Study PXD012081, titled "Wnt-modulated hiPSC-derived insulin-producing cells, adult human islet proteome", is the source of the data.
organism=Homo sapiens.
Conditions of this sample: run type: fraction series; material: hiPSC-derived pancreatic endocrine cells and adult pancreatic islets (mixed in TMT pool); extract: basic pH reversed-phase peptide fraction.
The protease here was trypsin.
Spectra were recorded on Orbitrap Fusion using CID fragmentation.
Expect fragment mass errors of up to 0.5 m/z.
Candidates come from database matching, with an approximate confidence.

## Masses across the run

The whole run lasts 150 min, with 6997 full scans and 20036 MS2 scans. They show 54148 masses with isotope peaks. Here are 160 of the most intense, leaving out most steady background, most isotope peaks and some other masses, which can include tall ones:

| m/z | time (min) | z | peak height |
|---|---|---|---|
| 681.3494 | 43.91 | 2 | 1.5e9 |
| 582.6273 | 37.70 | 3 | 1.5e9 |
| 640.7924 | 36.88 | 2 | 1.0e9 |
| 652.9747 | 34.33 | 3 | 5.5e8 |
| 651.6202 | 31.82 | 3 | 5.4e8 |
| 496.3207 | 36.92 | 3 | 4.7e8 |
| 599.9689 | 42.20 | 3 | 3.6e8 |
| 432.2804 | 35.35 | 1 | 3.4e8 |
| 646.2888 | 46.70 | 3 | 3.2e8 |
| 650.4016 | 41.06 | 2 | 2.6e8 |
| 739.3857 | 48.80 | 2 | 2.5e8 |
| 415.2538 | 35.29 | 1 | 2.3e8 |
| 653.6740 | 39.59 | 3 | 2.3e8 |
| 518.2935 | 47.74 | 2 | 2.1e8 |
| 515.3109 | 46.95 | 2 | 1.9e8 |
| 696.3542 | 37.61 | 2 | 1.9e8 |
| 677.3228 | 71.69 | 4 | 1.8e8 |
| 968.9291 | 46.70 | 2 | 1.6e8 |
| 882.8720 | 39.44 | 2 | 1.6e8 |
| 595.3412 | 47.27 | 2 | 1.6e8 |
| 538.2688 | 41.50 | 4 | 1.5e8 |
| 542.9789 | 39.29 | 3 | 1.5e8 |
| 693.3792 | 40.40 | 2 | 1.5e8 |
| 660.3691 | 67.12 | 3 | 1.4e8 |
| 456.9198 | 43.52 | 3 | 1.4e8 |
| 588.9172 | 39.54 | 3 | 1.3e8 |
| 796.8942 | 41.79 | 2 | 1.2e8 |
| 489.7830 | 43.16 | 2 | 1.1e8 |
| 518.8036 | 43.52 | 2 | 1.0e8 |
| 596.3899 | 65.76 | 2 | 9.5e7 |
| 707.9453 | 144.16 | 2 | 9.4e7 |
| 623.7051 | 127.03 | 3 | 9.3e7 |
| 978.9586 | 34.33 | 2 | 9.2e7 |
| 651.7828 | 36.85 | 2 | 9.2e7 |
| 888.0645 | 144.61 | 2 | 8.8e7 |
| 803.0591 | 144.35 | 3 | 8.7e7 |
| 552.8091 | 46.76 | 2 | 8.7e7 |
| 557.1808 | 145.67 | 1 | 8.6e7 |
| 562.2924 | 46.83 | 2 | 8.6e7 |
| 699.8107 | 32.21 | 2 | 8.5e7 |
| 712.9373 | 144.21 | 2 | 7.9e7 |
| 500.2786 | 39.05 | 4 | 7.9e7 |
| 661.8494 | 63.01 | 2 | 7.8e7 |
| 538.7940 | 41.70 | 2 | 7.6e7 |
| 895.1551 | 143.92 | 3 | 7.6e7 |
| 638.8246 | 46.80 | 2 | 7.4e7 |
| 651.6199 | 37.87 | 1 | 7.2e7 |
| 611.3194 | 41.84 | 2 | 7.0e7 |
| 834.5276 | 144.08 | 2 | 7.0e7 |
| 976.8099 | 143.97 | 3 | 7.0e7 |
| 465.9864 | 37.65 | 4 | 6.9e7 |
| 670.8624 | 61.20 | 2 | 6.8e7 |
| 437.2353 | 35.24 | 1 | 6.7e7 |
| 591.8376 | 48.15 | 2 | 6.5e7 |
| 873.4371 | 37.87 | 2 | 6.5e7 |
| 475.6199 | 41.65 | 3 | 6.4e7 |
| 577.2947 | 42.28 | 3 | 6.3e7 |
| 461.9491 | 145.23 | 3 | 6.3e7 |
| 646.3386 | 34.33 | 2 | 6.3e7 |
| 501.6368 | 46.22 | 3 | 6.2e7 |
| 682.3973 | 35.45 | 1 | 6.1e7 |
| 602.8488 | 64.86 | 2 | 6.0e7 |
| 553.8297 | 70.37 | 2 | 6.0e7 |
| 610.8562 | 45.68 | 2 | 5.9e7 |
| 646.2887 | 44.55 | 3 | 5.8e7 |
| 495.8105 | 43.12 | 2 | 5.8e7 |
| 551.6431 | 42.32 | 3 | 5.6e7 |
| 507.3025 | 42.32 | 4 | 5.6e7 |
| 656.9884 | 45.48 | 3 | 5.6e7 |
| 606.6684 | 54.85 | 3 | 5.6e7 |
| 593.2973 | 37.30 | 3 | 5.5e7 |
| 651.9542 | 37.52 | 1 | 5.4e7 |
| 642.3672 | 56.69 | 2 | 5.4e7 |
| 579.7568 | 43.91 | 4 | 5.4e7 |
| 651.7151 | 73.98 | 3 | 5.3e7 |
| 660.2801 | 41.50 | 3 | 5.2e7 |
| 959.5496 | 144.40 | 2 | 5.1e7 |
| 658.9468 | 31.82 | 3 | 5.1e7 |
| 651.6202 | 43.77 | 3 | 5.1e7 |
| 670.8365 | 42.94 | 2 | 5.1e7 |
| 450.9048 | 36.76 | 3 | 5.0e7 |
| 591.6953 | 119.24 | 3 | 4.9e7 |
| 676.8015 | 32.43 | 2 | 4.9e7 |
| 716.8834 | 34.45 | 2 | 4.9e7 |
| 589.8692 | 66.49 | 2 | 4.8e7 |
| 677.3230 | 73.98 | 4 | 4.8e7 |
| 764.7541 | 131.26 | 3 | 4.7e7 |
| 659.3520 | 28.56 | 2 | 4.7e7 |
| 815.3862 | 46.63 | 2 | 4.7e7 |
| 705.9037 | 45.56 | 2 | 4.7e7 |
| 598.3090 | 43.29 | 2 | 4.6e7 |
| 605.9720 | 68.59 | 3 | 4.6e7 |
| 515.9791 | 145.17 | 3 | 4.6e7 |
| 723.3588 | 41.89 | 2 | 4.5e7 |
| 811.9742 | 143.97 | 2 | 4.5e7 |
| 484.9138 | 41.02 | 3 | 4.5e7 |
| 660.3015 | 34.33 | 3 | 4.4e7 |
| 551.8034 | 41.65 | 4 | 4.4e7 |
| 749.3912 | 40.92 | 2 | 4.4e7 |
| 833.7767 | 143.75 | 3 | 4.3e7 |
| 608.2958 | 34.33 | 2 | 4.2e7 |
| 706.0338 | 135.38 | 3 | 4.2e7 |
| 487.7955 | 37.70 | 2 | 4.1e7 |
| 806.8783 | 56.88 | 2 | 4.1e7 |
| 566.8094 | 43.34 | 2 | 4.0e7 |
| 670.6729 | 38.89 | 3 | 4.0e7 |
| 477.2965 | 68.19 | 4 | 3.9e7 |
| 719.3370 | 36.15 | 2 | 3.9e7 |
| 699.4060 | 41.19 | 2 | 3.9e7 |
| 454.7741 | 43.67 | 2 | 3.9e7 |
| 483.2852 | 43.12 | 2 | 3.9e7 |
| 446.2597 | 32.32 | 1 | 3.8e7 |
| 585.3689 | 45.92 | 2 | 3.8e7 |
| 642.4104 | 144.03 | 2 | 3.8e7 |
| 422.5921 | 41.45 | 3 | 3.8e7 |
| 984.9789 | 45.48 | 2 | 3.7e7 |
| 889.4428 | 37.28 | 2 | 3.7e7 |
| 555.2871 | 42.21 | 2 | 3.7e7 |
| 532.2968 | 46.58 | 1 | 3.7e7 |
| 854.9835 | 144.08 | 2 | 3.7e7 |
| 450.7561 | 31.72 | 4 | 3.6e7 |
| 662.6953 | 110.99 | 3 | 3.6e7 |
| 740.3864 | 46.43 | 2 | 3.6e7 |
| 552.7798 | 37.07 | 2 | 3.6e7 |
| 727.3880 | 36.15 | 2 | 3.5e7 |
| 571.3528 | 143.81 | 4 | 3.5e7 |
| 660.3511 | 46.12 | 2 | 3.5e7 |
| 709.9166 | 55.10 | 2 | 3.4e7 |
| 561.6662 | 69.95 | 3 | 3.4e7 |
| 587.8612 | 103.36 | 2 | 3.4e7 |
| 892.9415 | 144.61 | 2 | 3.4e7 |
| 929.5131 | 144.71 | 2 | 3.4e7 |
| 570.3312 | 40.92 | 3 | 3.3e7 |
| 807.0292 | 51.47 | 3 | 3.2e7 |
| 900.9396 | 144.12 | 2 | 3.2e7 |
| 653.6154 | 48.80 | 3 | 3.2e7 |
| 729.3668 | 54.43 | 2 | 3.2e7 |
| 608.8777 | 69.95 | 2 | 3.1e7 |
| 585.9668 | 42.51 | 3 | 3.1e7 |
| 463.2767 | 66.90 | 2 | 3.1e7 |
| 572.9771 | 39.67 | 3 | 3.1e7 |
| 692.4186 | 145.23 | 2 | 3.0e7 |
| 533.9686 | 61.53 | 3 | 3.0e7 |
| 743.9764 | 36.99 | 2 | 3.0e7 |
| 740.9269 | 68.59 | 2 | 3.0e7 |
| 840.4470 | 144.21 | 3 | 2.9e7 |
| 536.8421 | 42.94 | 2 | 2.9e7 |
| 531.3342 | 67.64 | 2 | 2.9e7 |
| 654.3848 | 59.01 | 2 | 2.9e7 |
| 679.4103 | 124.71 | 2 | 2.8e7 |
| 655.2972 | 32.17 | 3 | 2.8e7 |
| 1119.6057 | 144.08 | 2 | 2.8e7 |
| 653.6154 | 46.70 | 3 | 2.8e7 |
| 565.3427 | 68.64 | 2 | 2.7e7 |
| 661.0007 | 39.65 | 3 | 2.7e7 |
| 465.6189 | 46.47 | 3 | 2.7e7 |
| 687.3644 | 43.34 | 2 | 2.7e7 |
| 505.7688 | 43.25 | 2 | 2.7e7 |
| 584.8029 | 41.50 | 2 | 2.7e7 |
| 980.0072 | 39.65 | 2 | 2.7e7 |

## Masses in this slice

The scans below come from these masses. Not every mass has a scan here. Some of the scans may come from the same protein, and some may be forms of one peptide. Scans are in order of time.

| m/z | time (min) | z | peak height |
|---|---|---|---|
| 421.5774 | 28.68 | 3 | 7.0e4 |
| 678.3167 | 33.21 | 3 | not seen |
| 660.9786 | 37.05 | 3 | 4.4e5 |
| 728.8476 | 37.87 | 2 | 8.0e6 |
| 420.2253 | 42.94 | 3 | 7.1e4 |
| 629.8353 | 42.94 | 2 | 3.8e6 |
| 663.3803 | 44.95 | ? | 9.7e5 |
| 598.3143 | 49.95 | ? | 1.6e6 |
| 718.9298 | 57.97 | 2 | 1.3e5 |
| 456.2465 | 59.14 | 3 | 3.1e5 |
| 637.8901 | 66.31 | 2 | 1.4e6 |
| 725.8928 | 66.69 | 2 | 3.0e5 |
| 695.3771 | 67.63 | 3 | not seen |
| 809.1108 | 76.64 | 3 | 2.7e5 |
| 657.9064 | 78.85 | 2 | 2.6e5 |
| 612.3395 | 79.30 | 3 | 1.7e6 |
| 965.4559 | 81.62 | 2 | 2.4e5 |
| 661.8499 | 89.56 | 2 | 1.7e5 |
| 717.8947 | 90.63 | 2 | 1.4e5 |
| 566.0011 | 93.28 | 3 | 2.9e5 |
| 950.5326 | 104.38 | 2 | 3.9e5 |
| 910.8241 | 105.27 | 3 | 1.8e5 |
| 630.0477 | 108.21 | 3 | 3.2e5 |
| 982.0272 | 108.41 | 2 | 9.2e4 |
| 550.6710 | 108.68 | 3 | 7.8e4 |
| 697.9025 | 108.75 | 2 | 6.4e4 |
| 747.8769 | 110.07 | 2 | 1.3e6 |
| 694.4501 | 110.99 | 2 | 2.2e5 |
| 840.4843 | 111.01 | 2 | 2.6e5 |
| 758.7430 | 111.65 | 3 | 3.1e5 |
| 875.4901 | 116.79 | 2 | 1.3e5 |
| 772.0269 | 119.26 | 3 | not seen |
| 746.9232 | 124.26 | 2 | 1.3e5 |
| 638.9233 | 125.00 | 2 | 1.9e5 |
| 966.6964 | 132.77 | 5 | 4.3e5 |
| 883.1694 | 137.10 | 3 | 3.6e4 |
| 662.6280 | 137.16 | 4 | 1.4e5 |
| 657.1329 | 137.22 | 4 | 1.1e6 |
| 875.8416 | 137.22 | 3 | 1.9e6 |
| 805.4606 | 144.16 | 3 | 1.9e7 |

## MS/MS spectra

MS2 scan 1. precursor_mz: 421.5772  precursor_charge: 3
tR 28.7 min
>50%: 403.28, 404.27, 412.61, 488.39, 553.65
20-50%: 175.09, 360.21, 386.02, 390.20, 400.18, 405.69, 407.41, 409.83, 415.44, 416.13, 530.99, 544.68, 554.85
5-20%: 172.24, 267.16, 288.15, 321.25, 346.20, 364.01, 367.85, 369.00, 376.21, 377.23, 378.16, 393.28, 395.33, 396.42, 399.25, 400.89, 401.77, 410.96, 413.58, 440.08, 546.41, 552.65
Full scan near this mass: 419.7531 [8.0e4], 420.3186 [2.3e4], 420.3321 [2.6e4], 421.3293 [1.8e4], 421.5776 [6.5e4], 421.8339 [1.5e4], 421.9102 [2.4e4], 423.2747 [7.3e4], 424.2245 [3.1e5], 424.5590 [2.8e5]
Explained peaks:
y(1): 175.09
y(2): 288.15
y(3): 416.13
b(2)^2: 267.16
b(4)^2: 360.21
b(6)^2: 488.39
b(7)^2: 544.68
y(3)-NH3: 399.25
Hits:
1. [TMT6plex]-FRGEQQLR: 0.99
Protein: 2-oxoglutarate and iron-dependent oxygenase domain-containing protein 2 (OGFOD2, Q6N063)

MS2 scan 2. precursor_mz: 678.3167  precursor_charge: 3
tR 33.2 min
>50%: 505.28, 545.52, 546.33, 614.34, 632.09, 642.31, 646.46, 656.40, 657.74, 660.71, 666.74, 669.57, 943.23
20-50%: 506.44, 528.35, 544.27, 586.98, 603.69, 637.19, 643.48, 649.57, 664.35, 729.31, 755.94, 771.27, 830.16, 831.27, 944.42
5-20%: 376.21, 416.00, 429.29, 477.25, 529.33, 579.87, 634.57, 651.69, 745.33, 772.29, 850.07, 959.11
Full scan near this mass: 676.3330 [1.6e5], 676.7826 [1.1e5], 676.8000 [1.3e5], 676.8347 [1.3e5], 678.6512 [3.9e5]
Explained peaks:
y(4): 505.28
y(5): 642.31
y(6): 729.31
y(10)^2: 603.69
y(11)^2: 632.09
b(2): 429.29
b(3): 528.35
b(4): 656.40
b(14)^2: 850.07
b(12)-H2O^2: 755.94
b(3) isotope: 529.33
Hits:
1. [TMT6plex]-QAVQN[Deamidated]GDMETSHGIC[Carbamidomethyl]R: 0.95
Protein: Importin-13 (IPO13, O94829)

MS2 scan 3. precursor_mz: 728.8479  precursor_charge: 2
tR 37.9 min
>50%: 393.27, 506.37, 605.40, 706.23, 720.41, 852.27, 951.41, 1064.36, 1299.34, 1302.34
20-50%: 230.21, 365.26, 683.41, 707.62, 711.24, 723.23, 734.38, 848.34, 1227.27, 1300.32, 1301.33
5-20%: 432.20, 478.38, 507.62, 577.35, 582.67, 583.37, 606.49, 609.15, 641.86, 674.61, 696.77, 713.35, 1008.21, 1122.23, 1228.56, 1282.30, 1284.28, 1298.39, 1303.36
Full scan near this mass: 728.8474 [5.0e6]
Explained peaks:
y(4): 609.15
y(5): 723.23
y(6): 852.27
y(7): 951.41
y(8): 1064.36
b(1): 393.27
b(2): 506.37
b(3): 605.40
b(4): 734.38
b(5): 848.34
b(8): 1282.30
y(3)-NH3: 432.20
a(1): 365.26
a(2): 478.38
a(3): 577.35
b(3) isotope: 606.49
Hits:
1. [TMT6plex]-YLVENC[Carbamidomethyl]NC[Carbamidomethyl]R: 0.50
2. [TMT6plex]-YIVENC[Carbamidomethyl]NC[Carbamidomethyl]R: 0.50
Mass alone cannot separate the I and L versions.
Protein: Acid-sensing ion channel 1 (ASIC1, P78348) (or a close relative)

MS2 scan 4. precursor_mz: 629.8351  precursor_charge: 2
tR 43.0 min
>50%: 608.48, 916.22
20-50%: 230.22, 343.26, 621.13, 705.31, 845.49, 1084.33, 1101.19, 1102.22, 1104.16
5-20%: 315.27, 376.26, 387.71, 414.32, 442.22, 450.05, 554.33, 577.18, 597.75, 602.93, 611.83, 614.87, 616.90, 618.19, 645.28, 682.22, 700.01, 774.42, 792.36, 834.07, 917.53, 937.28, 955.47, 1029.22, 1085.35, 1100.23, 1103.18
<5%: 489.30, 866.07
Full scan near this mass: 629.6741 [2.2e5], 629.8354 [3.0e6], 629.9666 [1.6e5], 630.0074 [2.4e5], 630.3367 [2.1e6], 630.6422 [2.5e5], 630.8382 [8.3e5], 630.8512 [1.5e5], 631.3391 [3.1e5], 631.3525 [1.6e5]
Explained peaks:
y(4): 554.33
y(5): 682.22
y(6): 845.49
y(7): 916.22
b(1): 343.26
b(2): 414.32
b(3): 577.18
b(4): 705.31
b(5): 792.36
b(6): 955.47
b(7): 1084.33
b(5)-H2O: 774.42
b(6)-H2O: 937.28
a(1): 315.27
precursor-H2O^2: 621.13
b(7) isotope: 1085.35
Hits:
1. [TMT6plex]-IAYQSYER: 0.99
Protein: Transmembrane and coiled-coil domains protein 1 (TMCC1, O94876)

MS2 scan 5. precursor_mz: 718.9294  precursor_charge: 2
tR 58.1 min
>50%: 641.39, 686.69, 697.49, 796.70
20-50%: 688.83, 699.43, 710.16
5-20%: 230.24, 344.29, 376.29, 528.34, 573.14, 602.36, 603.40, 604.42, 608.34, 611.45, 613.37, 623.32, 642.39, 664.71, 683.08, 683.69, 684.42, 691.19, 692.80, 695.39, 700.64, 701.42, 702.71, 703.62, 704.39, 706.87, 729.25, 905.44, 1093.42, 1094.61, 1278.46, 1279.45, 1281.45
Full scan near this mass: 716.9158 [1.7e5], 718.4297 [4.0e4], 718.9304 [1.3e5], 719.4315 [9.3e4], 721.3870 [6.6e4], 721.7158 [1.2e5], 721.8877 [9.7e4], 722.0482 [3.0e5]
Explained peaks:
y(1): 376.29
y(3): 602.36
y(4): 699.43
y(5): 796.70
b(1): 344.29
b(3): 528.34
b(4): 641.39
b(4)-H2O: 623.32
a(4): 613.37
precursor-H2O^2: 710.16
y(3) isotope: 603.40
b(4) isotope: 642.39
Hits:
1. [TMT6plex]-NPSLPPPEK[TMT6plex]: 0.99
Protein: Dihydropyrimidine dehydrogenase [NADP(+)] (DPYD, Q12882)

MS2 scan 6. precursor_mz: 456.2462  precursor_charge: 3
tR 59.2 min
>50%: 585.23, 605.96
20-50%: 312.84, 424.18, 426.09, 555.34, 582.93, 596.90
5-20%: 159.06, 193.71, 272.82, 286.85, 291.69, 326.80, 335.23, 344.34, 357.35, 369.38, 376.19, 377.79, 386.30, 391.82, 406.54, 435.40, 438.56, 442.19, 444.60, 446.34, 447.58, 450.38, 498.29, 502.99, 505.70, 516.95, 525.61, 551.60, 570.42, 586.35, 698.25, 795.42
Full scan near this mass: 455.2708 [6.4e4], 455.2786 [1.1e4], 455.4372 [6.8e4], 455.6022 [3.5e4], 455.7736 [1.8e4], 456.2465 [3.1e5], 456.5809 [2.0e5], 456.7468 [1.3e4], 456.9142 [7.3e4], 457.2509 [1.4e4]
Explained peaks:
y(2): 335.23
y(3): 498.29
y(4): 585.23
y(5): 698.25
y(6): 795.42
b(1): 386.30
b(1)^2: 193.71
b(2)^2: 286.85
b(4)^2: 391.82
b(5)^2: 435.40
b(6)^2: 516.95
b(7)^2: 596.90
b(2)-NH3: 555.34
precursor-H2O^3: 450.38
imm(W): 159.06
y(4) isotope: 586.35
Hits:
1. [TMT6plex]-RWPISYC[Carbamidomethyl]R: 0.99
Protein: Saccharopine dehydrogenase-like oxidoreductase (SCCPDH, Q8NBX0)

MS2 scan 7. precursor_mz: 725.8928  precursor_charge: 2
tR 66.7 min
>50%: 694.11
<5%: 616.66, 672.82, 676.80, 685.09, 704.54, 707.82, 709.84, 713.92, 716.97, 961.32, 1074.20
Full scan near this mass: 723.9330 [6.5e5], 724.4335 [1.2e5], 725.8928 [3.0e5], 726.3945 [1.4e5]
Explained peaks:
precursor-H2O^2: 716.97
Hits:
1. [TMT6plex]-M[Oxidation]ISEELVAASR: 0.90
Protein: Leucine-rich repeat and WD repeat-containing protein 1 (LRWD1, Q9UFC0)

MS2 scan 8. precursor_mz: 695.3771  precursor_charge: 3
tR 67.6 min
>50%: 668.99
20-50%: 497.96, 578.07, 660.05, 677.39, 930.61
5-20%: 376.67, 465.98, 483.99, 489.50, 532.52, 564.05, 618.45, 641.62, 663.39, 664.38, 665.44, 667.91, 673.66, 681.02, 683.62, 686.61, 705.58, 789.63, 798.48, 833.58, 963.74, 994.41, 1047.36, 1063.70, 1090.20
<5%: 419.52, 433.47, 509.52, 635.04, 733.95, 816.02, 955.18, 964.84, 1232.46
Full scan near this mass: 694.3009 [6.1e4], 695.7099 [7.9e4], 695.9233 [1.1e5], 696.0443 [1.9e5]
Explained peaks:
y(5): 489.50
y(6): 618.45
y(7): 705.58
y(8): 833.58
y(9): 930.61
y(9)^2: 465.98
b(6)^2: 433.47
b(7)^2: 497.96
b(8)^2: 578.07
b(11)^2: 733.95
b(12)^2: 798.48
y(13)-H2O^2: 686.61
b(4)-H2O: 677.39
b(12)-H2O^2: 789.63
Hits:
1. [TMT6plex]-RPVLGLEC[Carbamidomethyl]PQSEVSGAR: 0.99
Protein: Single-strand selective monofunctional uracil DNA glycosylase (SMUG1, Q53HV7)

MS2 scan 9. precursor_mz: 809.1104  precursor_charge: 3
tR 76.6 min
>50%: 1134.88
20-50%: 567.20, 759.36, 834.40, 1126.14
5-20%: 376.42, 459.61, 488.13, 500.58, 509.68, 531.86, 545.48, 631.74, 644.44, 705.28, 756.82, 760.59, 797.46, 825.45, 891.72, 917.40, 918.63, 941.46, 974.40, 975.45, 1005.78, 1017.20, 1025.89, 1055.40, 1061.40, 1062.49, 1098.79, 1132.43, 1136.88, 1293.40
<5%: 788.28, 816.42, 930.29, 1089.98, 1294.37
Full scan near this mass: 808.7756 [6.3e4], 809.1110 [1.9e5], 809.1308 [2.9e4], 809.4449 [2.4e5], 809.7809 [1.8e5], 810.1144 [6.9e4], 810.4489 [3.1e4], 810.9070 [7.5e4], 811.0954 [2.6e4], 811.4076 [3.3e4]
Explained peaks:
y(4): 917.40
y(5): 974.40
y(6): 1061.40
y(7): 1132.43
y(7)^2: 567.20
y(8)^2: 631.74
y(9)^2: 705.28
y(12)^2: 834.40
y(13)^2: 891.72
y(14)^2: 941.46
y(15)^2: 1005.78
y(16)^2: 1055.40
b(4): 644.44
b(5): 759.36
b(6): 816.42
b(7): 930.29
b(10): 1293.40
b(16)^2: 1025.89
a(6): 788.28
y(5) isotope: 975.45
y(6) isotope: 1062.49
b(10) isotope: 1294.37
Hits:
1. [TMT6plex]-SVEVDGNSFEASGPSK[TMT6plex]K[TMT6plex]: 0.99
Protein: Interleukin enhancer-binding factor 3 (ILF3, Q12906)

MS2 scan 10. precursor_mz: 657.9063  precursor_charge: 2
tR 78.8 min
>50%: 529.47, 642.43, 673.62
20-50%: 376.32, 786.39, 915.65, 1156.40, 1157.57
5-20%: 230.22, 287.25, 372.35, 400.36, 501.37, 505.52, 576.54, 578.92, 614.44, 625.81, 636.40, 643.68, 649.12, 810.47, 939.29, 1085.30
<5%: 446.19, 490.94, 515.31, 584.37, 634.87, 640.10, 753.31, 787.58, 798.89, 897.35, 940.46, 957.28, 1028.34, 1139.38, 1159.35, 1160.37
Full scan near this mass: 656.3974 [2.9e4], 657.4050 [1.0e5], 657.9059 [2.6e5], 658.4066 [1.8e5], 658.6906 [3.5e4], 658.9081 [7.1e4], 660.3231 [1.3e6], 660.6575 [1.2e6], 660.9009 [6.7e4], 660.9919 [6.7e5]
Explained peaks:
y(1): 376.32
y(2): 505.52
y(3): 576.54
y(4): 673.62
y(5): 786.39
y(6): 915.65
b(1): 287.25
b(2): 400.36
b(3): 529.47
b(4): 642.43
b(6): 810.47
a(2): 372.35
a(3): 501.37
a(4): 614.44
precursor-H2O^2: 649.12
y(5) isotope: 787.58
Hits:
1. [TMT6plex]-GIEIPAEK[TMT6plex]: 0.99
Protein: Pyruvate kinase PKM (PKM, P14618) (or a close relative)

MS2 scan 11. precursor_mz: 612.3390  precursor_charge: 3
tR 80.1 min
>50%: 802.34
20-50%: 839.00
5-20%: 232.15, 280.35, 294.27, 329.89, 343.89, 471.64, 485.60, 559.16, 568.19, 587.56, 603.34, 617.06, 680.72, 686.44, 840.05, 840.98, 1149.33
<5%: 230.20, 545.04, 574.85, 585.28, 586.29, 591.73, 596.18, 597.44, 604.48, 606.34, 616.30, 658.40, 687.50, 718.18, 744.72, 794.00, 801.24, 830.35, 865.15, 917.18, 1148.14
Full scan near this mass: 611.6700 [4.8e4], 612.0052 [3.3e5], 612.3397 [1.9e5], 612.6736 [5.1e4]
Explained peaks:
b(7)^2: 485.60
y(3)-NH3 or y(8)-H2O^2: 587.56
Hits:
1. [TMT6plex]-LDQGNVLDM[Oxidation]EVK[TMT6plex]: 0.60
Protein: Retroelement silencing factor 1 (RESF1, Q9HCM1), if the peptide is right

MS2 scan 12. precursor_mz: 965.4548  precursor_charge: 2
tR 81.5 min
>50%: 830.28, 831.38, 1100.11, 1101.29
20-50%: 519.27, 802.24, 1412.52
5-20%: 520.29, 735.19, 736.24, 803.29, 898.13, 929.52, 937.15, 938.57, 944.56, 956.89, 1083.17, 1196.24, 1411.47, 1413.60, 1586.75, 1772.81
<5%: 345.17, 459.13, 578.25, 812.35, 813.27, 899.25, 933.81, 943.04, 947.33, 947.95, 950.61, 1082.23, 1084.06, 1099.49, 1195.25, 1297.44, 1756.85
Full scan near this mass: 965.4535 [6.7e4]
Explained peaks:
y(5): 519.27
y(8): 830.28
y(11): 1195.25
b(1): 345.17
b(2): 459.13
b(4): 735.19
b(5): 898.13
b(7): 1100.11
b(10): 1411.47
y(8)-H2O: 812.35
b(7)-H2O: 1082.23
b(7)-NH3: 1083.17
a(3): 578.25
y(5) isotope: 520.29
b(7)-NH3 isotope: 1084.06
Hits:
1. [TMT6plex]-DNFEYSDPVDGSISR: 0.85
Protein: Phosphoglucomutase-1 (PGM1, P36871)

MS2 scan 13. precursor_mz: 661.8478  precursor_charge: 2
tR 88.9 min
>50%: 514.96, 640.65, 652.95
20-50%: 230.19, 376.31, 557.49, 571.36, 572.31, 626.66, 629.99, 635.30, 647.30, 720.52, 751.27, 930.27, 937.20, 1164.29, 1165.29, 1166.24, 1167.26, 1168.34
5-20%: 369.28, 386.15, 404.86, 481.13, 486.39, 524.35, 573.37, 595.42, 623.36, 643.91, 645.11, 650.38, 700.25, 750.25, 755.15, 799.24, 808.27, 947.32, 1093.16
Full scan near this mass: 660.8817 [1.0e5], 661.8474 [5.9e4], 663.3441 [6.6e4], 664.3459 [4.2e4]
Explained peaks:
y(4): 386.15
y(6): 700.25
y(7): 799.24
y(8): 930.27
b(2): 524.35
b(3): 623.36
b(4): 751.27
a(3): 595.42
precursor-H2O^2: 652.95
Hits:
1. [TMT6plex]-YMVQWPGGR: 0.99
Protein: Constitutive coactivator of PPAR-gamma-like protein 2 (FAM120C, Q9NX05)

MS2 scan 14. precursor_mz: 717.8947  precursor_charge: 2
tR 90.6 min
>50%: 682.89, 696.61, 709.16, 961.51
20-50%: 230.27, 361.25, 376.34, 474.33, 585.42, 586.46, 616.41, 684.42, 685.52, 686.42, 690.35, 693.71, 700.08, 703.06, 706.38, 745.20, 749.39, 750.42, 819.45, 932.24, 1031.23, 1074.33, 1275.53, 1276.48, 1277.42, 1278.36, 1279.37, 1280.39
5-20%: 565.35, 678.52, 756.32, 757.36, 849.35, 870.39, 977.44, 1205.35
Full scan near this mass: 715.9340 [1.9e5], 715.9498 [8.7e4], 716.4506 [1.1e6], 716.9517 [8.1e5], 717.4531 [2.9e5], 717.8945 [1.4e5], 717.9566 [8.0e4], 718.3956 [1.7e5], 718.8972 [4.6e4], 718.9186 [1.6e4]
Explained peaks:
y(6): 616.41
y(9): 961.51
b(1): 361.25
b(2): 474.33
b(4): 690.35
b(5): 819.45
precursor-H2O^2: 709.16
Hits:
1. [TMT6plex]-MISEELVAASR: 0.99
Protein: Leucine-rich repeat and WD repeat-containing protein 1 (LRWD1, Q9UFC0)

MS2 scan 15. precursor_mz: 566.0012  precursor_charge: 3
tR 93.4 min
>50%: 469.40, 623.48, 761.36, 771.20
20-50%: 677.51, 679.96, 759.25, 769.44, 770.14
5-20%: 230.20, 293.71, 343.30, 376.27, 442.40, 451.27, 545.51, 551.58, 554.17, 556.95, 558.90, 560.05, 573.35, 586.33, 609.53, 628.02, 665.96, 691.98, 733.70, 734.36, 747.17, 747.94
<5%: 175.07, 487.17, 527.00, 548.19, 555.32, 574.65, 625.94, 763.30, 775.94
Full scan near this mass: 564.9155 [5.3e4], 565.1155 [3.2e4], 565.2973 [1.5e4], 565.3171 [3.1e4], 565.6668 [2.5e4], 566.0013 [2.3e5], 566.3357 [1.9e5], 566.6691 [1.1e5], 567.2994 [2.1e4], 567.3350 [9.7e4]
Explained peaks:
y(1): 175.07
y(3): 451.27
y(5)^2: 469.40
y(6)^2: 527.00
y(8)^2: 628.02
y(9)^2: 677.51
b(1): 343.30
b(2): 442.40
b(3): 573.35
b(5): 759.25
b(6)^2: 558.90
b(7)^2: 623.48
b(8)^2: 679.96
b(9)^2: 761.36
a(3): 545.51
Hits:
1. [TMT6plex]-LVMADK[TMT6plex]ELYR: 0.99
Protein: Negative elongation factor B (NELFB, Q8WX92)

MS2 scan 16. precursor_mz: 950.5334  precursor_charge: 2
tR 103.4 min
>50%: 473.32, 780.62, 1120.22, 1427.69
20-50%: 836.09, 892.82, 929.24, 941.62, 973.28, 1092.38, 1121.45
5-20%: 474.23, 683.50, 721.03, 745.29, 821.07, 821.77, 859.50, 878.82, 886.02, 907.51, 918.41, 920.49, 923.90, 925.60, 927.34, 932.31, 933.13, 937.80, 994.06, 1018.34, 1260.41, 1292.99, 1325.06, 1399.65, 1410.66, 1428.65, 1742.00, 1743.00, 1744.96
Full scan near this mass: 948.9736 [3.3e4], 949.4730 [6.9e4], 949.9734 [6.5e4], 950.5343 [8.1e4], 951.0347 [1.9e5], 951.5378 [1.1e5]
Explained peaks:
y(2): 473.32
y(4): 683.50
y(5): 780.62
y(6): 927.34
y(10)^2: 821.77
y(11)^2: 886.02
b(4): 745.29
b(5): 859.50
b(6): 973.28
b(7): 1120.22
b(10): 1427.69
b(10)-NH3: 1410.66
a(10): 1399.65
precursor-H2O^2: 941.62
y(2) isotope: 474.23
b(10) isotope: 1428.65
Hits:
1. [Acetyl]-SEK[TMT6plex]ENNFPPLPK[TMT6plex]: 0.99
Protein: Secretory carrier-associated membrane protein 4 (SCAMP4, Q969E2)

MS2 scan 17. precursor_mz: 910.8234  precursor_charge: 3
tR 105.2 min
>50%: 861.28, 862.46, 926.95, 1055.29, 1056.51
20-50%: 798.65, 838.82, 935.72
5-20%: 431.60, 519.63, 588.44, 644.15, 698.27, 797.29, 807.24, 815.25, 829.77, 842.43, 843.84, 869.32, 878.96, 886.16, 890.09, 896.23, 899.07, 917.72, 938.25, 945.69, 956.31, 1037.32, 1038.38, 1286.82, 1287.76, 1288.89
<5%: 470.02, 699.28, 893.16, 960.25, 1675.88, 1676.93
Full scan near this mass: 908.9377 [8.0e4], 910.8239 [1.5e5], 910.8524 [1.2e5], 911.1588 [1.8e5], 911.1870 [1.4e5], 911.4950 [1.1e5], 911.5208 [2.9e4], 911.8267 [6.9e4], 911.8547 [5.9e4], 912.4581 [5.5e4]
Explained peaks:
y(6): 861.28
y(6)^2: 431.60
y(7): 960.25
y(15): 1675.88
y(15)^2: 838.82
b(4): 588.44
b(7): 869.32
b(8): 956.31
b(9): 1055.29
b(15)^2: 807.24
b(17)^2: 886.16
b(18)^2: 935.72
y(16)-H2O^2: 878.96
b(8)-H2O: 938.25
b(9)-H2O: 1037.32
y(15)-NH3^2 or y(15)-H2O^2: 829.77
b(18)-H2O^2 or b(18)-NH3^2: 926.95
y(6) isotope: 862.46
b(9)-H2O isotope: 1038.38
y(15) isotope: 1676.93
Hits:
1. [TMT6plex]-TVGTPIASVPGSTNTGTVPGSEK[TMT6plex]D: 0.90
Protein: 26S proteasome non-ATPase regulatory subunit 1 (PSMD1, Q99460)

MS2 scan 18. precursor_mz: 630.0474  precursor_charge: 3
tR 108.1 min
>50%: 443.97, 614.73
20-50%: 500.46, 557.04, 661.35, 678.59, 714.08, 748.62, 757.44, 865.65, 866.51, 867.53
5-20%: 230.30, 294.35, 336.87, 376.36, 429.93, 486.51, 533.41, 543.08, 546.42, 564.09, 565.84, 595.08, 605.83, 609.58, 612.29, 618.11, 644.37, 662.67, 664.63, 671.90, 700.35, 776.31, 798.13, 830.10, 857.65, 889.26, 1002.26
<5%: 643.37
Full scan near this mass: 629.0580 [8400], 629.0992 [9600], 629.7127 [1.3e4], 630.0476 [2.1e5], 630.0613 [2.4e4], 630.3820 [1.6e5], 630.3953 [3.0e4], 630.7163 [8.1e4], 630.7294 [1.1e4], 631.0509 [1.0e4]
Explained peaks:
y(5): 533.41
y(6): 661.35
y(7): 776.31
y(8): 889.26
y(11)^2: 595.08
b(1)^2: 294.35
b(2): 700.35
b(4)^2: 443.97
b(5)^2: 500.46
b(6)^2: 557.04
b(7)^2: 614.73
b(8)^2: 678.59
b(9)^2: 714.08
b(12)^2: 857.65
b(10)-H2O^2: 748.62
b(11)-H2O^2: 798.13
b(3) or b(10)^2: 757.44
Hits:
1. [TMT6plex]-K[TMT6plex]IGELLDQASVTR: 0.99
Protein: ADP-ribosylhydrolase ARH3 (ADPRS, Q9NX46)

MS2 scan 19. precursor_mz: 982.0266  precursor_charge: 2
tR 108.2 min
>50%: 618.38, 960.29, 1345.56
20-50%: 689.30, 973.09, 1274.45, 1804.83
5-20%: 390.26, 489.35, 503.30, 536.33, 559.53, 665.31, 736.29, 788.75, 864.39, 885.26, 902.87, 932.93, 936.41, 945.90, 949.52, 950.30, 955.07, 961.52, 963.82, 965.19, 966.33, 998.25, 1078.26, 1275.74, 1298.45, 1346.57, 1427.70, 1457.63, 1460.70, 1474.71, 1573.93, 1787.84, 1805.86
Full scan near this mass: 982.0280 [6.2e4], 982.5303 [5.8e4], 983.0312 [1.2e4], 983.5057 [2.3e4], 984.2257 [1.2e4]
Explained peaks:
y(2): 536.33
y(3): 665.31
y(4): 736.29
y(5): 864.39
y(6): 965.19
y(7): 1078.26
y(9): 1274.45
y(10): 1345.56
y(11): 1460.70
y(12): 1573.93
b(1): 390.26
b(2): 503.30
b(3): 618.38
b(4): 689.30
b(6): 885.26
b(10): 1298.45
b(11): 1427.70
precursor-H2O^2: 973.09
y(6) isotope: 966.33
y(10) isotope: 1346.57
Hits:
1. [TMT6plex]-C[Carbamidomethyl]LDAPVLTQAEC[Carbamidomethyl]K[TMT6plex]: 0.99
Protein: Trypsin-3 (PRSS3, P35030)

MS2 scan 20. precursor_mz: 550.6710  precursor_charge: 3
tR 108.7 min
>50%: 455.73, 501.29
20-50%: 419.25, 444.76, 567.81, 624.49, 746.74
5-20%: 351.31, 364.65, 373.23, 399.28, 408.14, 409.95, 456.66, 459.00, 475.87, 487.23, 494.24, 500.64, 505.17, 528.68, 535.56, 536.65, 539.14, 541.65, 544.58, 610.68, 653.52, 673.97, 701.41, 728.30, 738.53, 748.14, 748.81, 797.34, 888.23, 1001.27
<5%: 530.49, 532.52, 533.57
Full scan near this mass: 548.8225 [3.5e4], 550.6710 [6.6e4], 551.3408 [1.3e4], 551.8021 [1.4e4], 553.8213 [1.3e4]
Explained peaks:
y(9)^2: 653.52
b(3)^2: 408.14
b(4)^2: 459.00
b(5)^2: 494.24
b(6)^2: 567.81
b(7)^2: 624.49
b(8)^2: 673.97
b(9)^2: 738.53
Hits:
1. [TMT6plex]-DK[TMT6plex]ITAFIVER: 0.99
Protein: Complex I assembly factor ACAD9, mitochondrial (ACAD9, Q9H845)

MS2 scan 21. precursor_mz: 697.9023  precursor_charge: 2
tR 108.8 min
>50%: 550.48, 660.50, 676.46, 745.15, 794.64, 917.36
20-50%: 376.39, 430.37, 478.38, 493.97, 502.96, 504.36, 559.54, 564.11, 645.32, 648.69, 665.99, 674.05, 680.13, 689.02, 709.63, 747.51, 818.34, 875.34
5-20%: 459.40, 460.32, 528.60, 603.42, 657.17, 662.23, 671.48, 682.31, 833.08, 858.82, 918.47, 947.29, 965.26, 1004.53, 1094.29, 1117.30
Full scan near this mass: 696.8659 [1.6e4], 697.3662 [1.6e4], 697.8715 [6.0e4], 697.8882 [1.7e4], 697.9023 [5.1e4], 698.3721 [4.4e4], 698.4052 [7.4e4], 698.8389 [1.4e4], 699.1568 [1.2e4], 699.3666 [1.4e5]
Explained peaks:
b(2)-H2O: 430.37
y(5) or b(4): 648.69
y(6) or b(5): 747.51
precursor-H2O^2: 689.02
Hits:
1. [TMT6plex]-AFTVVQPTFR: 0.70
Protein: tRNA-splicing endonuclease subunit Sen2 (TSEN2, Q8NCE0), if the peptide is right

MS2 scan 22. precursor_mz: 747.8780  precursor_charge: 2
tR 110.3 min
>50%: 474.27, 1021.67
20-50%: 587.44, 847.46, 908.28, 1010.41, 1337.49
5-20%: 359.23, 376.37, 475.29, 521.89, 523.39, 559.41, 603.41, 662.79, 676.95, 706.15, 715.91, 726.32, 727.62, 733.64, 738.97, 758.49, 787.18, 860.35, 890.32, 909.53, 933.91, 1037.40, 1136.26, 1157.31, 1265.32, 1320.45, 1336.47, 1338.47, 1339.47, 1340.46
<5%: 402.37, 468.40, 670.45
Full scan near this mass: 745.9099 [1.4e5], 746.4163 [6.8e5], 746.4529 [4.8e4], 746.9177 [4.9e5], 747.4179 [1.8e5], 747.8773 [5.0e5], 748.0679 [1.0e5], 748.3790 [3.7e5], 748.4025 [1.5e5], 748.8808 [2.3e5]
Explained peaks:
y(6): 908.28
y(7): 1021.67
y(8): 1136.26
b(1): 359.23
b(2): 474.27
b(3): 587.44
b(5): 847.46
b(6): 1010.41
b(7): 1157.31
b(8): 1320.45
a(3): 559.41
precursor-H2O^2: 738.97
b(2) isotope: 475.29
Hits:
1. [TMT6plex]-EDIPYYFYR: 0.99
Protein: Polyunsaturated fatty acid 5-lipoxygenase (ALOX5, P09917)

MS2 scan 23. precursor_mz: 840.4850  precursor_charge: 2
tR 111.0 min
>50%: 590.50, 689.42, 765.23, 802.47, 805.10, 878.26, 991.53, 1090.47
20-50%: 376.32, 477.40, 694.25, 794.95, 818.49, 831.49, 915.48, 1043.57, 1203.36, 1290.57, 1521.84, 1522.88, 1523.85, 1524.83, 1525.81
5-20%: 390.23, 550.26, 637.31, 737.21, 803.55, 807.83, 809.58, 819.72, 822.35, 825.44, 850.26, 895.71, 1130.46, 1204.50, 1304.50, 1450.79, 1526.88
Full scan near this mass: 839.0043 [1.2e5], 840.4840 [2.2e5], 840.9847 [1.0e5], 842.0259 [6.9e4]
Explained peaks:
y(1): 376.32
y(2): 477.40
y(3): 590.50
y(4): 689.42
y(5): 802.47
y(6): 915.48
y(8): 1043.57
y(9): 1130.46
y(10): 1290.57
b(1): 390.23
b(2): 550.26
b(3): 637.31
b(4): 694.25
b(5): 765.23
b(6): 878.26
b(7): 991.53
b(8): 1090.47
b(9): 1203.36
b(10): 1304.50
a(5): 737.21
a(6): 850.26
precursor-H2O^2: 831.49
y(5) isotope: 803.55
b(9) isotope: 1204.50
Hits:
1. [TMT6plex]-C[Carbamidomethyl]C[Carbamidomethyl]SGAIIVLTK[TMT6plex]: 0.99
Protein: Pyruvate kinase PKM (PKM, P14618)

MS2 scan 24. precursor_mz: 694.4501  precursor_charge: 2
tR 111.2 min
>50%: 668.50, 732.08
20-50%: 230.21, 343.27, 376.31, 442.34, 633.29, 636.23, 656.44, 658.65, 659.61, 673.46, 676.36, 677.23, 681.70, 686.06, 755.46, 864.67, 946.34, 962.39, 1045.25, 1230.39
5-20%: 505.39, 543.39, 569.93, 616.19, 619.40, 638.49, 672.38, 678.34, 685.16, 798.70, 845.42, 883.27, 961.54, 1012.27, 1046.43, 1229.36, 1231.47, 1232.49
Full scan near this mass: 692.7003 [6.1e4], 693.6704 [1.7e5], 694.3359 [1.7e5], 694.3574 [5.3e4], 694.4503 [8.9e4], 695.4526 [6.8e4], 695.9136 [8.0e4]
Explained peaks:
y(1): 376.31
y(2): 505.39
y(3): 633.29
y(4): 732.08
y(5): 845.42
y(6): 946.34
b(1): 343.27
b(2): 442.34
b(3): 543.39
b(4): 656.44
b(5): 755.46
b(4)-H2O: 638.49
Hits:
1. [TMT6plex]-LVTLVQEK[TMT6plex]: 0.99
Protein: Myosin-3 (MYH3, P11055)

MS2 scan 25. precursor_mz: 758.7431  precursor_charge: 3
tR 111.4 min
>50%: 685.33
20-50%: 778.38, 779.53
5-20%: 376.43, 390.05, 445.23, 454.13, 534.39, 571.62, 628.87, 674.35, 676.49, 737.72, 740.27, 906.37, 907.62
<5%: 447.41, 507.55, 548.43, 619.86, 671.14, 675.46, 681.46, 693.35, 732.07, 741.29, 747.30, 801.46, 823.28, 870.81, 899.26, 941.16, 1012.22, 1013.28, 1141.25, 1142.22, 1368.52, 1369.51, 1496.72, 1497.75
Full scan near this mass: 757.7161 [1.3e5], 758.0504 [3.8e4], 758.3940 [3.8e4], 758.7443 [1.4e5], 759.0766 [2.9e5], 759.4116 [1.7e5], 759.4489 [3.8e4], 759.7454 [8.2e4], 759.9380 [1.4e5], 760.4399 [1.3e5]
Explained peaks:
y(2): 447.41
y(3): 534.39
y(4): 681.46
y(5): 778.38
y(5)^2: 390.05
y(6): 906.37
b(5): 674.35
b(7): 899.26
b(11): 1368.52
b(11)^2: 685.33
b(12): 1496.72
b(14)^2: 870.81
b(5) isotope: 675.46
y(5) isotope: 779.53
b(11) isotope: 1369.51
Hits:
1. [TMT6plex]-GQDGSPQIENIQPFSAK[TMT6plex]: 0.99
Protein: Signal transducer and activator of transcription 6 (STAT6, P42226)

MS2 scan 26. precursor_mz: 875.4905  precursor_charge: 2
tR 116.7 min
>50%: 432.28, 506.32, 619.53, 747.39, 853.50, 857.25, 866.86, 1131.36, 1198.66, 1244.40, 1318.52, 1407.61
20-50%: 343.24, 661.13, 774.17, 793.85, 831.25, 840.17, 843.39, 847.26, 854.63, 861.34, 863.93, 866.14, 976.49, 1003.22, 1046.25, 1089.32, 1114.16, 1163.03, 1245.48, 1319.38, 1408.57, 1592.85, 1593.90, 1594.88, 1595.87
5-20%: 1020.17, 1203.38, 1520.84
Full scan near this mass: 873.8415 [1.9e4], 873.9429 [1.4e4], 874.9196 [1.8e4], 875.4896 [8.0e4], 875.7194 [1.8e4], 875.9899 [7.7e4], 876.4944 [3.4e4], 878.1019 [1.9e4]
Explained peaks:
y(4): 432.28
y(6): 661.13
y(7): 774.17
y(9): 1003.22
y(10): 1131.36
y(11): 1244.40
y(12): 1407.61
b(1): 343.24
b(2): 506.32
b(3): 619.53
b(4): 747.39
b(6): 976.49
b(7): 1089.32
b(8): 1203.38
b(9): 1318.52
a(5): 847.26
precursor-H2O^2: 866.14
y(11) isotope: 1245.48
b(9) isotope: 1319.38
y(12) isotope: 1408.57
Hits:
1. [TMT6plex]-LYLQQTLNDTVGR: 0.99
Protein: Hypoxia-inducible factor 1-alpha inhibitor (HIF1AN, Q9NWT6)

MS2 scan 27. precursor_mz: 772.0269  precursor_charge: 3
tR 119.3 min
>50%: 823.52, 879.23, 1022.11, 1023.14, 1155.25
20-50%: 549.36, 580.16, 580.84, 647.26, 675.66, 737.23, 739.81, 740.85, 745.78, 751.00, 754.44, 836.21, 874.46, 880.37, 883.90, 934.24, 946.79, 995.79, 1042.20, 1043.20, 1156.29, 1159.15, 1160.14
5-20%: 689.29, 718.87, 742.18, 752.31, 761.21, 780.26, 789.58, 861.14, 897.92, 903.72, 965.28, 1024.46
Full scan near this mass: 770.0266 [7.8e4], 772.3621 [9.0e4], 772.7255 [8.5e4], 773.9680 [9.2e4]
Explained peaks:
y(5): 737.23
y(6): 836.21
y(7): 965.28
y(8): 1022.11
y(9): 1159.15
y(9)^2: 580.16
b(6): 879.23
b(7): 1042.20
b(8): 1155.25
b(9)^2: 647.26
b(10)^2: 675.66
b(11)^2: 739.81
b(12)^2: 789.58
b(14)^2: 934.24
b(6)-H2O: 861.14
b(5) or b(12)-H2O^2: 780.26
b(6) isotope: 880.37
y(8) isotope: 1023.14
b(8) isotope: 1156.29
y(9) isotope: 1160.14
Hits:
1. [TMT6plex]-FGDAC[Carbamidomethyl]VYLHGEVC[Carbamidomethyl]EIC[Carbamidomethyl]R: 0.99
Protein: E3 ubiquitin-protein ligase makorin-2 (MKRN2, Q9H000)

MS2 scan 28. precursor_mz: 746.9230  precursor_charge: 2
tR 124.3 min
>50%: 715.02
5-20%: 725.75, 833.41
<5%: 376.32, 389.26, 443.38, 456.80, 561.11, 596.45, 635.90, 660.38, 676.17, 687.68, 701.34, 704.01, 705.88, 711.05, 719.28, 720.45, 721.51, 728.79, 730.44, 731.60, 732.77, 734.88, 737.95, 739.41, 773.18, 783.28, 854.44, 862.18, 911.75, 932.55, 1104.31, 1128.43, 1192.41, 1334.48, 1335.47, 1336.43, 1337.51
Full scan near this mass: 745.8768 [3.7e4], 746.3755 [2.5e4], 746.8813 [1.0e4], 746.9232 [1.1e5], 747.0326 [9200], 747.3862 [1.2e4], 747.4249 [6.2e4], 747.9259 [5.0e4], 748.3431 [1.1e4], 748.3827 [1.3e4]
Explained peaks:
y(3): 389.26
y(7): 833.41
y(8): 932.55
b(4): 660.38
precursor-H2O^2: 737.95
Hits:
1. [TMT6plex]-AM[Oxidation]IVPAFETLR: 0.90
Protein: Xylosyl- and glucuronyltransferase LARGE1 (LARGE1, O95461)

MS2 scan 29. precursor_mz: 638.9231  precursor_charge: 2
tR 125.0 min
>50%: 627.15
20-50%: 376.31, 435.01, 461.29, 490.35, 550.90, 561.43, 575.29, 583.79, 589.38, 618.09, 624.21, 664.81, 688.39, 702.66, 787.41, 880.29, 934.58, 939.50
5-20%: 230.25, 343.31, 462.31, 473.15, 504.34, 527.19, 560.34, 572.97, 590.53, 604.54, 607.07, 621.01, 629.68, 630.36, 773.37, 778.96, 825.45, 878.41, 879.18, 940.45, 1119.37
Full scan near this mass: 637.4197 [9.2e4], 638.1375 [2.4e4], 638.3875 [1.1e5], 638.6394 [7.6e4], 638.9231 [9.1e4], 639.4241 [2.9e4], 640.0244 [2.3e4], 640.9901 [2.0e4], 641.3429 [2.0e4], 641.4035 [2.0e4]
Explained peaks:
y(1): 376.31
y(2): 504.34
y(3): 575.29
y(4): 688.39
y(5): 787.41
y(6): 934.58
b(1): 343.31
b(2): 490.35
b(3): 589.38
b(4): 702.66
b(5): 773.37
a(3): 561.43
b(3) isotope: 590.53
Hits:
1. [TMT6plex]-LFVIAQK[TMT6plex]: 0.99
Protein: Probable U3 small nucleolar RNA-associated protein 11 (UTP11, Q9Y3A2)

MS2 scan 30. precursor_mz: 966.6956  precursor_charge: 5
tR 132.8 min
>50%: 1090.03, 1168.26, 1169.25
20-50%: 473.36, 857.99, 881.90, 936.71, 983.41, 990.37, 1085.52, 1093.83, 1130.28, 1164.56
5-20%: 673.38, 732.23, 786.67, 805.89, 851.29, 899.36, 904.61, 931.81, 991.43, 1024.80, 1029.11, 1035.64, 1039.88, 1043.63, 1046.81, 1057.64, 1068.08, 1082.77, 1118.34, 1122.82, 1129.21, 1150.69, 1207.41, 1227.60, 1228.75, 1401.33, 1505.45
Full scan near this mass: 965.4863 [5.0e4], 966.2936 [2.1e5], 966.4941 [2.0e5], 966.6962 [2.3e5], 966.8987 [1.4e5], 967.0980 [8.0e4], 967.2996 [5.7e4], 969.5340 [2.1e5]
Explained peaks:
y(5): 473.36
y(19)^2: 1129.21
y(20)^2: 1207.41
b(4): 673.38
b(6): 899.36
b(8): 1085.52
b(10)^2: 786.67
b(11)^2: 851.29
b(15)^2: 1029.11
b(16)^2: 1093.83
Hits:
1. [TMT6plex]-EAENPEGEEK[TMT6plex]EAATLEVERPLPM[Oxidation]EVEK[TMT6plex]NSTPSEPGSGR at M+3: 0.50
2. [TMT6plex]-EAENPEGEEK[TMT6plex]EAATLEVERP[Oxidation]LPMEVEK[TMT6plex]NSTPSEPGSGR at M+3: 0.10
3. [TMT6plex]-EAENPEGEEK[TMT6plex]EAATLEVERPLP[Oxidation]MEVEK[TMT6plex]NSTPSEPGSGR at M+3: 0.10
4. [TMT6plex]-EAENPEGEEK[TMT6plex]EAATLEVERPLPMEVEK[TMT6plex]NSTP[Oxidation]SEPGSGR at M+3: 0.05
These differ only in where the modification sits.
Protein: Hepatoma-derived growth factor (HDGF, P51858), if the peptide is right

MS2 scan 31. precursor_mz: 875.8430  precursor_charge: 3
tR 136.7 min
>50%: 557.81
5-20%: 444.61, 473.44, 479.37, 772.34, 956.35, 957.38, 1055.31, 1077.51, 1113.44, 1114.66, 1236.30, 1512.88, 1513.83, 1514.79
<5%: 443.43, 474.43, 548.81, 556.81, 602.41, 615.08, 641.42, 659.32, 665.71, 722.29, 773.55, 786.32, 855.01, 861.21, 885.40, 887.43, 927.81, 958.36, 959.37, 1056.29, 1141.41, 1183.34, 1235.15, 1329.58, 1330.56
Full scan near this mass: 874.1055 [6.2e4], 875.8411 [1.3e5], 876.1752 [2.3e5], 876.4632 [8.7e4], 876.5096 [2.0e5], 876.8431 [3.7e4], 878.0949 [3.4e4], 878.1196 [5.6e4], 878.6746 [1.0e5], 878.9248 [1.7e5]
Explained peaks:
y(2): 473.44
y(4): 887.43
y(4)^2: 444.61
y(6): 1113.44
y(7)^2: 615.08
y(8): 1329.58
y(13)^2: 927.81
y(18)^2: 1141.41
b(4): 602.41
b(5): 659.32
b(6): 772.34
b(7): 885.40
b(8): 956.35
b(13): 1512.88
y(6)^2 or y(11)^3: 557.81
b(17)^2 or y(16)^2: 1077.51
y(2) isotope: 474.43
b(8) isotope: 957.38
y(8) isotope: 1330.56
b(13) isotope: 1513.83
Hits:
1. [TMT6plex]-DAGEGLLAVQITDPEGK[TMT6plex]PK[TMT6plex]: 0.99
Protein: Filamin-A (FLNA, P21333)

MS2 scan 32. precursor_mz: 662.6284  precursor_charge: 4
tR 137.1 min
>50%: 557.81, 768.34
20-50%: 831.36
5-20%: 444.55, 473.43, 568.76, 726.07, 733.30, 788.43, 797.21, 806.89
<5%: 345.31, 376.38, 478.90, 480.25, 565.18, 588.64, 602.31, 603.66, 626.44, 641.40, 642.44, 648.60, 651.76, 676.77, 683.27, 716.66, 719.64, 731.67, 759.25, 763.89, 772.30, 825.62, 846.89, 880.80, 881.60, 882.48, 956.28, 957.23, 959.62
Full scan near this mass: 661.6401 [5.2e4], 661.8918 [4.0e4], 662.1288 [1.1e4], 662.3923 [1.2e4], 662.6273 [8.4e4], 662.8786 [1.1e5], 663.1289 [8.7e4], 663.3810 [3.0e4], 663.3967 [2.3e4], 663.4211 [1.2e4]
Relative to scan 31, this peptide measures about 21.98 Da heavier. Shared peaks include that scan's b(4), b(6) and y(4)^2.
Explained peaks:
y(1): 376.38
y(4)^2: 444.55
y(6)^2: 557.81
y(10)^2: 797.21
b(4): 602.31
b(6): 772.30
b(13)^2: 768.34
b(5)-H2O: 641.40
Hits:
1. [TMT6plex]-DAGEGLLAVQITDPEGK[TMT6plex]PK[TMT6plex] and a sodium ion in place of a proton (+21.982 Da), position not fixed by the fragments: 0.90
Protein: Filamin-A (FLNA, P21333)

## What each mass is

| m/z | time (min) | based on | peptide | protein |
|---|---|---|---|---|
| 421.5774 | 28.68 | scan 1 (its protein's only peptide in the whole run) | [TMT6plex]-FRGEQQLR | OGFOD2 (rests on one peptide) |
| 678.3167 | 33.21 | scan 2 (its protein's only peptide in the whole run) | [TMT6plex]-QAVQN[Deamidated]GDMETSHGIC[Carbamidomethyl]R | IPO13 (rests on one peptide) |
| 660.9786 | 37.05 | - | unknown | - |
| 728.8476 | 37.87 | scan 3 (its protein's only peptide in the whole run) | [TMT6plex]-YLVENC[Carbamidomethyl]NC[Carbamidomethyl]R (I or L uncertain) | ASIC1 (or a close relative) (rests on one peptide) |
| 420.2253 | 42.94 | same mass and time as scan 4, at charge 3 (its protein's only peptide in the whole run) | [TMT6plex]-IAYQSYER | TMCC1 (rests on one peptide) |
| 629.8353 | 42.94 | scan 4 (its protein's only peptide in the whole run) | [TMT6plex]-IAYQSYER | TMCC1 (rests on one peptide) |
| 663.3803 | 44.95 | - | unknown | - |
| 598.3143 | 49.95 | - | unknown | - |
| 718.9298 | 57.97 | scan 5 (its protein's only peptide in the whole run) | [TMT6plex]-NPSLPPPEK[TMT6plex] | DPYD (rests on one peptide) |
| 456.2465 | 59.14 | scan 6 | [TMT6plex]-RWPISYC[Carbamidomethyl]R | SCCPDH |
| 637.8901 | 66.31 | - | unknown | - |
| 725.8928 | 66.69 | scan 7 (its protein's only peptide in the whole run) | [TMT6plex]-M[Oxidation]ISEELVAASR | LRWD1 (rests on one peptide) |
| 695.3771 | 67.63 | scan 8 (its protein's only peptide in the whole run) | [TMT6plex]-RPVLGLEC[Carbamidomethyl]PQSEVSGAR | SMUG1 (rests on one peptide) |
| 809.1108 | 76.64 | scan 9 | [TMT6plex]-SVEVDGNSFEASGPSK[TMT6plex]K[TMT6plex] | ILF3 |
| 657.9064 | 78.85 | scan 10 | [TMT6plex]-GIEIPAEK[TMT6plex] | PKM (or a close relative) |
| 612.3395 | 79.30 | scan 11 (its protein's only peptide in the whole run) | [TMT6plex]-LDQGNVLDM[Oxidation]EVK[TMT6plex] (uncertain) | RESF1, if the peptide is right (rests on one peptide) |
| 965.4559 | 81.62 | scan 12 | [TMT6plex]-DNFEYSDPVDGSISR | PGM1 |
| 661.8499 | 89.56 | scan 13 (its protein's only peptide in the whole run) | [TMT6plex]-YMVQWPGGR | FAM120C (rests on one peptide) |
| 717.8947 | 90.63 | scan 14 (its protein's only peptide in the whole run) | [TMT6plex]-MISEELVAASR | LRWD1 (rests on one peptide) |
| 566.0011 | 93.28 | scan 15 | [TMT6plex]-LVMADK[TMT6plex]ELYR | NELFB |
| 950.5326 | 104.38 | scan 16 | [Acetyl]-SEK[TMT6plex]ENNFPPLPK[TMT6plex] | SCAMP4 |
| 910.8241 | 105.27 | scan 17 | [TMT6plex]-TVGTPIASVPGSTNTGTVPGSEK[TMT6plex]D | PSMD1 |
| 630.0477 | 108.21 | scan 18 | [TMT6plex]-K[TMT6plex]IGELLDQASVTR | ADPRS |
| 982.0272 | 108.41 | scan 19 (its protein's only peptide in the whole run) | [TMT6plex]-C[Carbamidomethyl]LDAPVLTQAEC[Carbamidomethyl]K[TMT6plex] | PRSS3 (rests on one peptide) |
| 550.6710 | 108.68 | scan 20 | [TMT6plex]-DK[TMT6plex]ITAFIVER | ACAD9 |
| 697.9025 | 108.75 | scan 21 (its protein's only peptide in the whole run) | [TMT6plex]-AFTVVQPTFR (uncertain) | TSEN2, if the peptide is right (rests on one peptide) |
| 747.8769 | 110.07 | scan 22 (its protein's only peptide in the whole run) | [TMT6plex]-EDIPYYFYR | ALOX5 (rests on one peptide) |
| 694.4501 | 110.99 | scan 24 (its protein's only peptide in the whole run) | [TMT6plex]-LVTLVQEK[TMT6plex] | MYH3 (rests on one peptide) |
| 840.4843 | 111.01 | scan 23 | [TMT6plex]-C[Carbamidomethyl]C[Carbamidomethyl]SGAIIVLTK[TMT6plex] | PKM |
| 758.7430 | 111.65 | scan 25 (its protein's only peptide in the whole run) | [TMT6plex]-GQDGSPQIENIQPFSAK[TMT6plex] | STAT6 (rests on one peptide) |
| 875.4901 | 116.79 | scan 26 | [TMT6plex]-LYLQQTLNDTVGR | HIF1AN |
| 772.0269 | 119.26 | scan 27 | [TMT6plex]-FGDAC[Carbamidomethyl]VYLHGEVC[Carbamidomethyl]EIC[Carbamidomethyl]R | MKRN2 |
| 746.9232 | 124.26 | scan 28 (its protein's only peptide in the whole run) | [TMT6plex]-AM[Oxidation]IVPAFETLR | LARGE1 (rests on one peptide) |
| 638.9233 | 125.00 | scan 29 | [TMT6plex]-LFVIAQK[TMT6plex] | UTP11 |
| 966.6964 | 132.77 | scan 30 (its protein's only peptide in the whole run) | [TMT6plex]-EAENPEGEEK[TMT6plex]EAATLEVERPLPM[Oxidation]EVEK[TMT6plex]NSTPSEPGSGR at M+3 (uncertain) | HDGF, if the peptide is right (rests on one peptide) |
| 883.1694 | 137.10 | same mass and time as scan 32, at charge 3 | [TMT6plex]-DAGEGLLAVQITDPEGK[TMT6plex]PK[TMT6plex] plus a sodium ion in place of a proton (+21.982 Da), site not determined | FLNA |
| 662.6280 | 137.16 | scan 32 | [TMT6plex]-DAGEGLLAVQITDPEGK[TMT6plex]PK[TMT6plex] with a sodium ion in place of a proton (+21.982 Da); the site is not settled | FLNA |
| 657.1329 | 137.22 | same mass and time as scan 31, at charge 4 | [TMT6plex]-DAGEGLLAVQITDPEGK[TMT6plex]PK[TMT6plex] | FLNA |
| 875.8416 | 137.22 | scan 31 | [TMT6plex]-DAGEGLLAVQITDPEGK[TMT6plex]PK[TMT6plex] | FLNA |
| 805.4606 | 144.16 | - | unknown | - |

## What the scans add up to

- Scans 10 and 23: 2 peptides of Pyruvate kinase PKM (PKM, P14618). These scans cover residues 298-305 and 423-433 of its 531 residues. 1 of the peptides could also come from a close relative.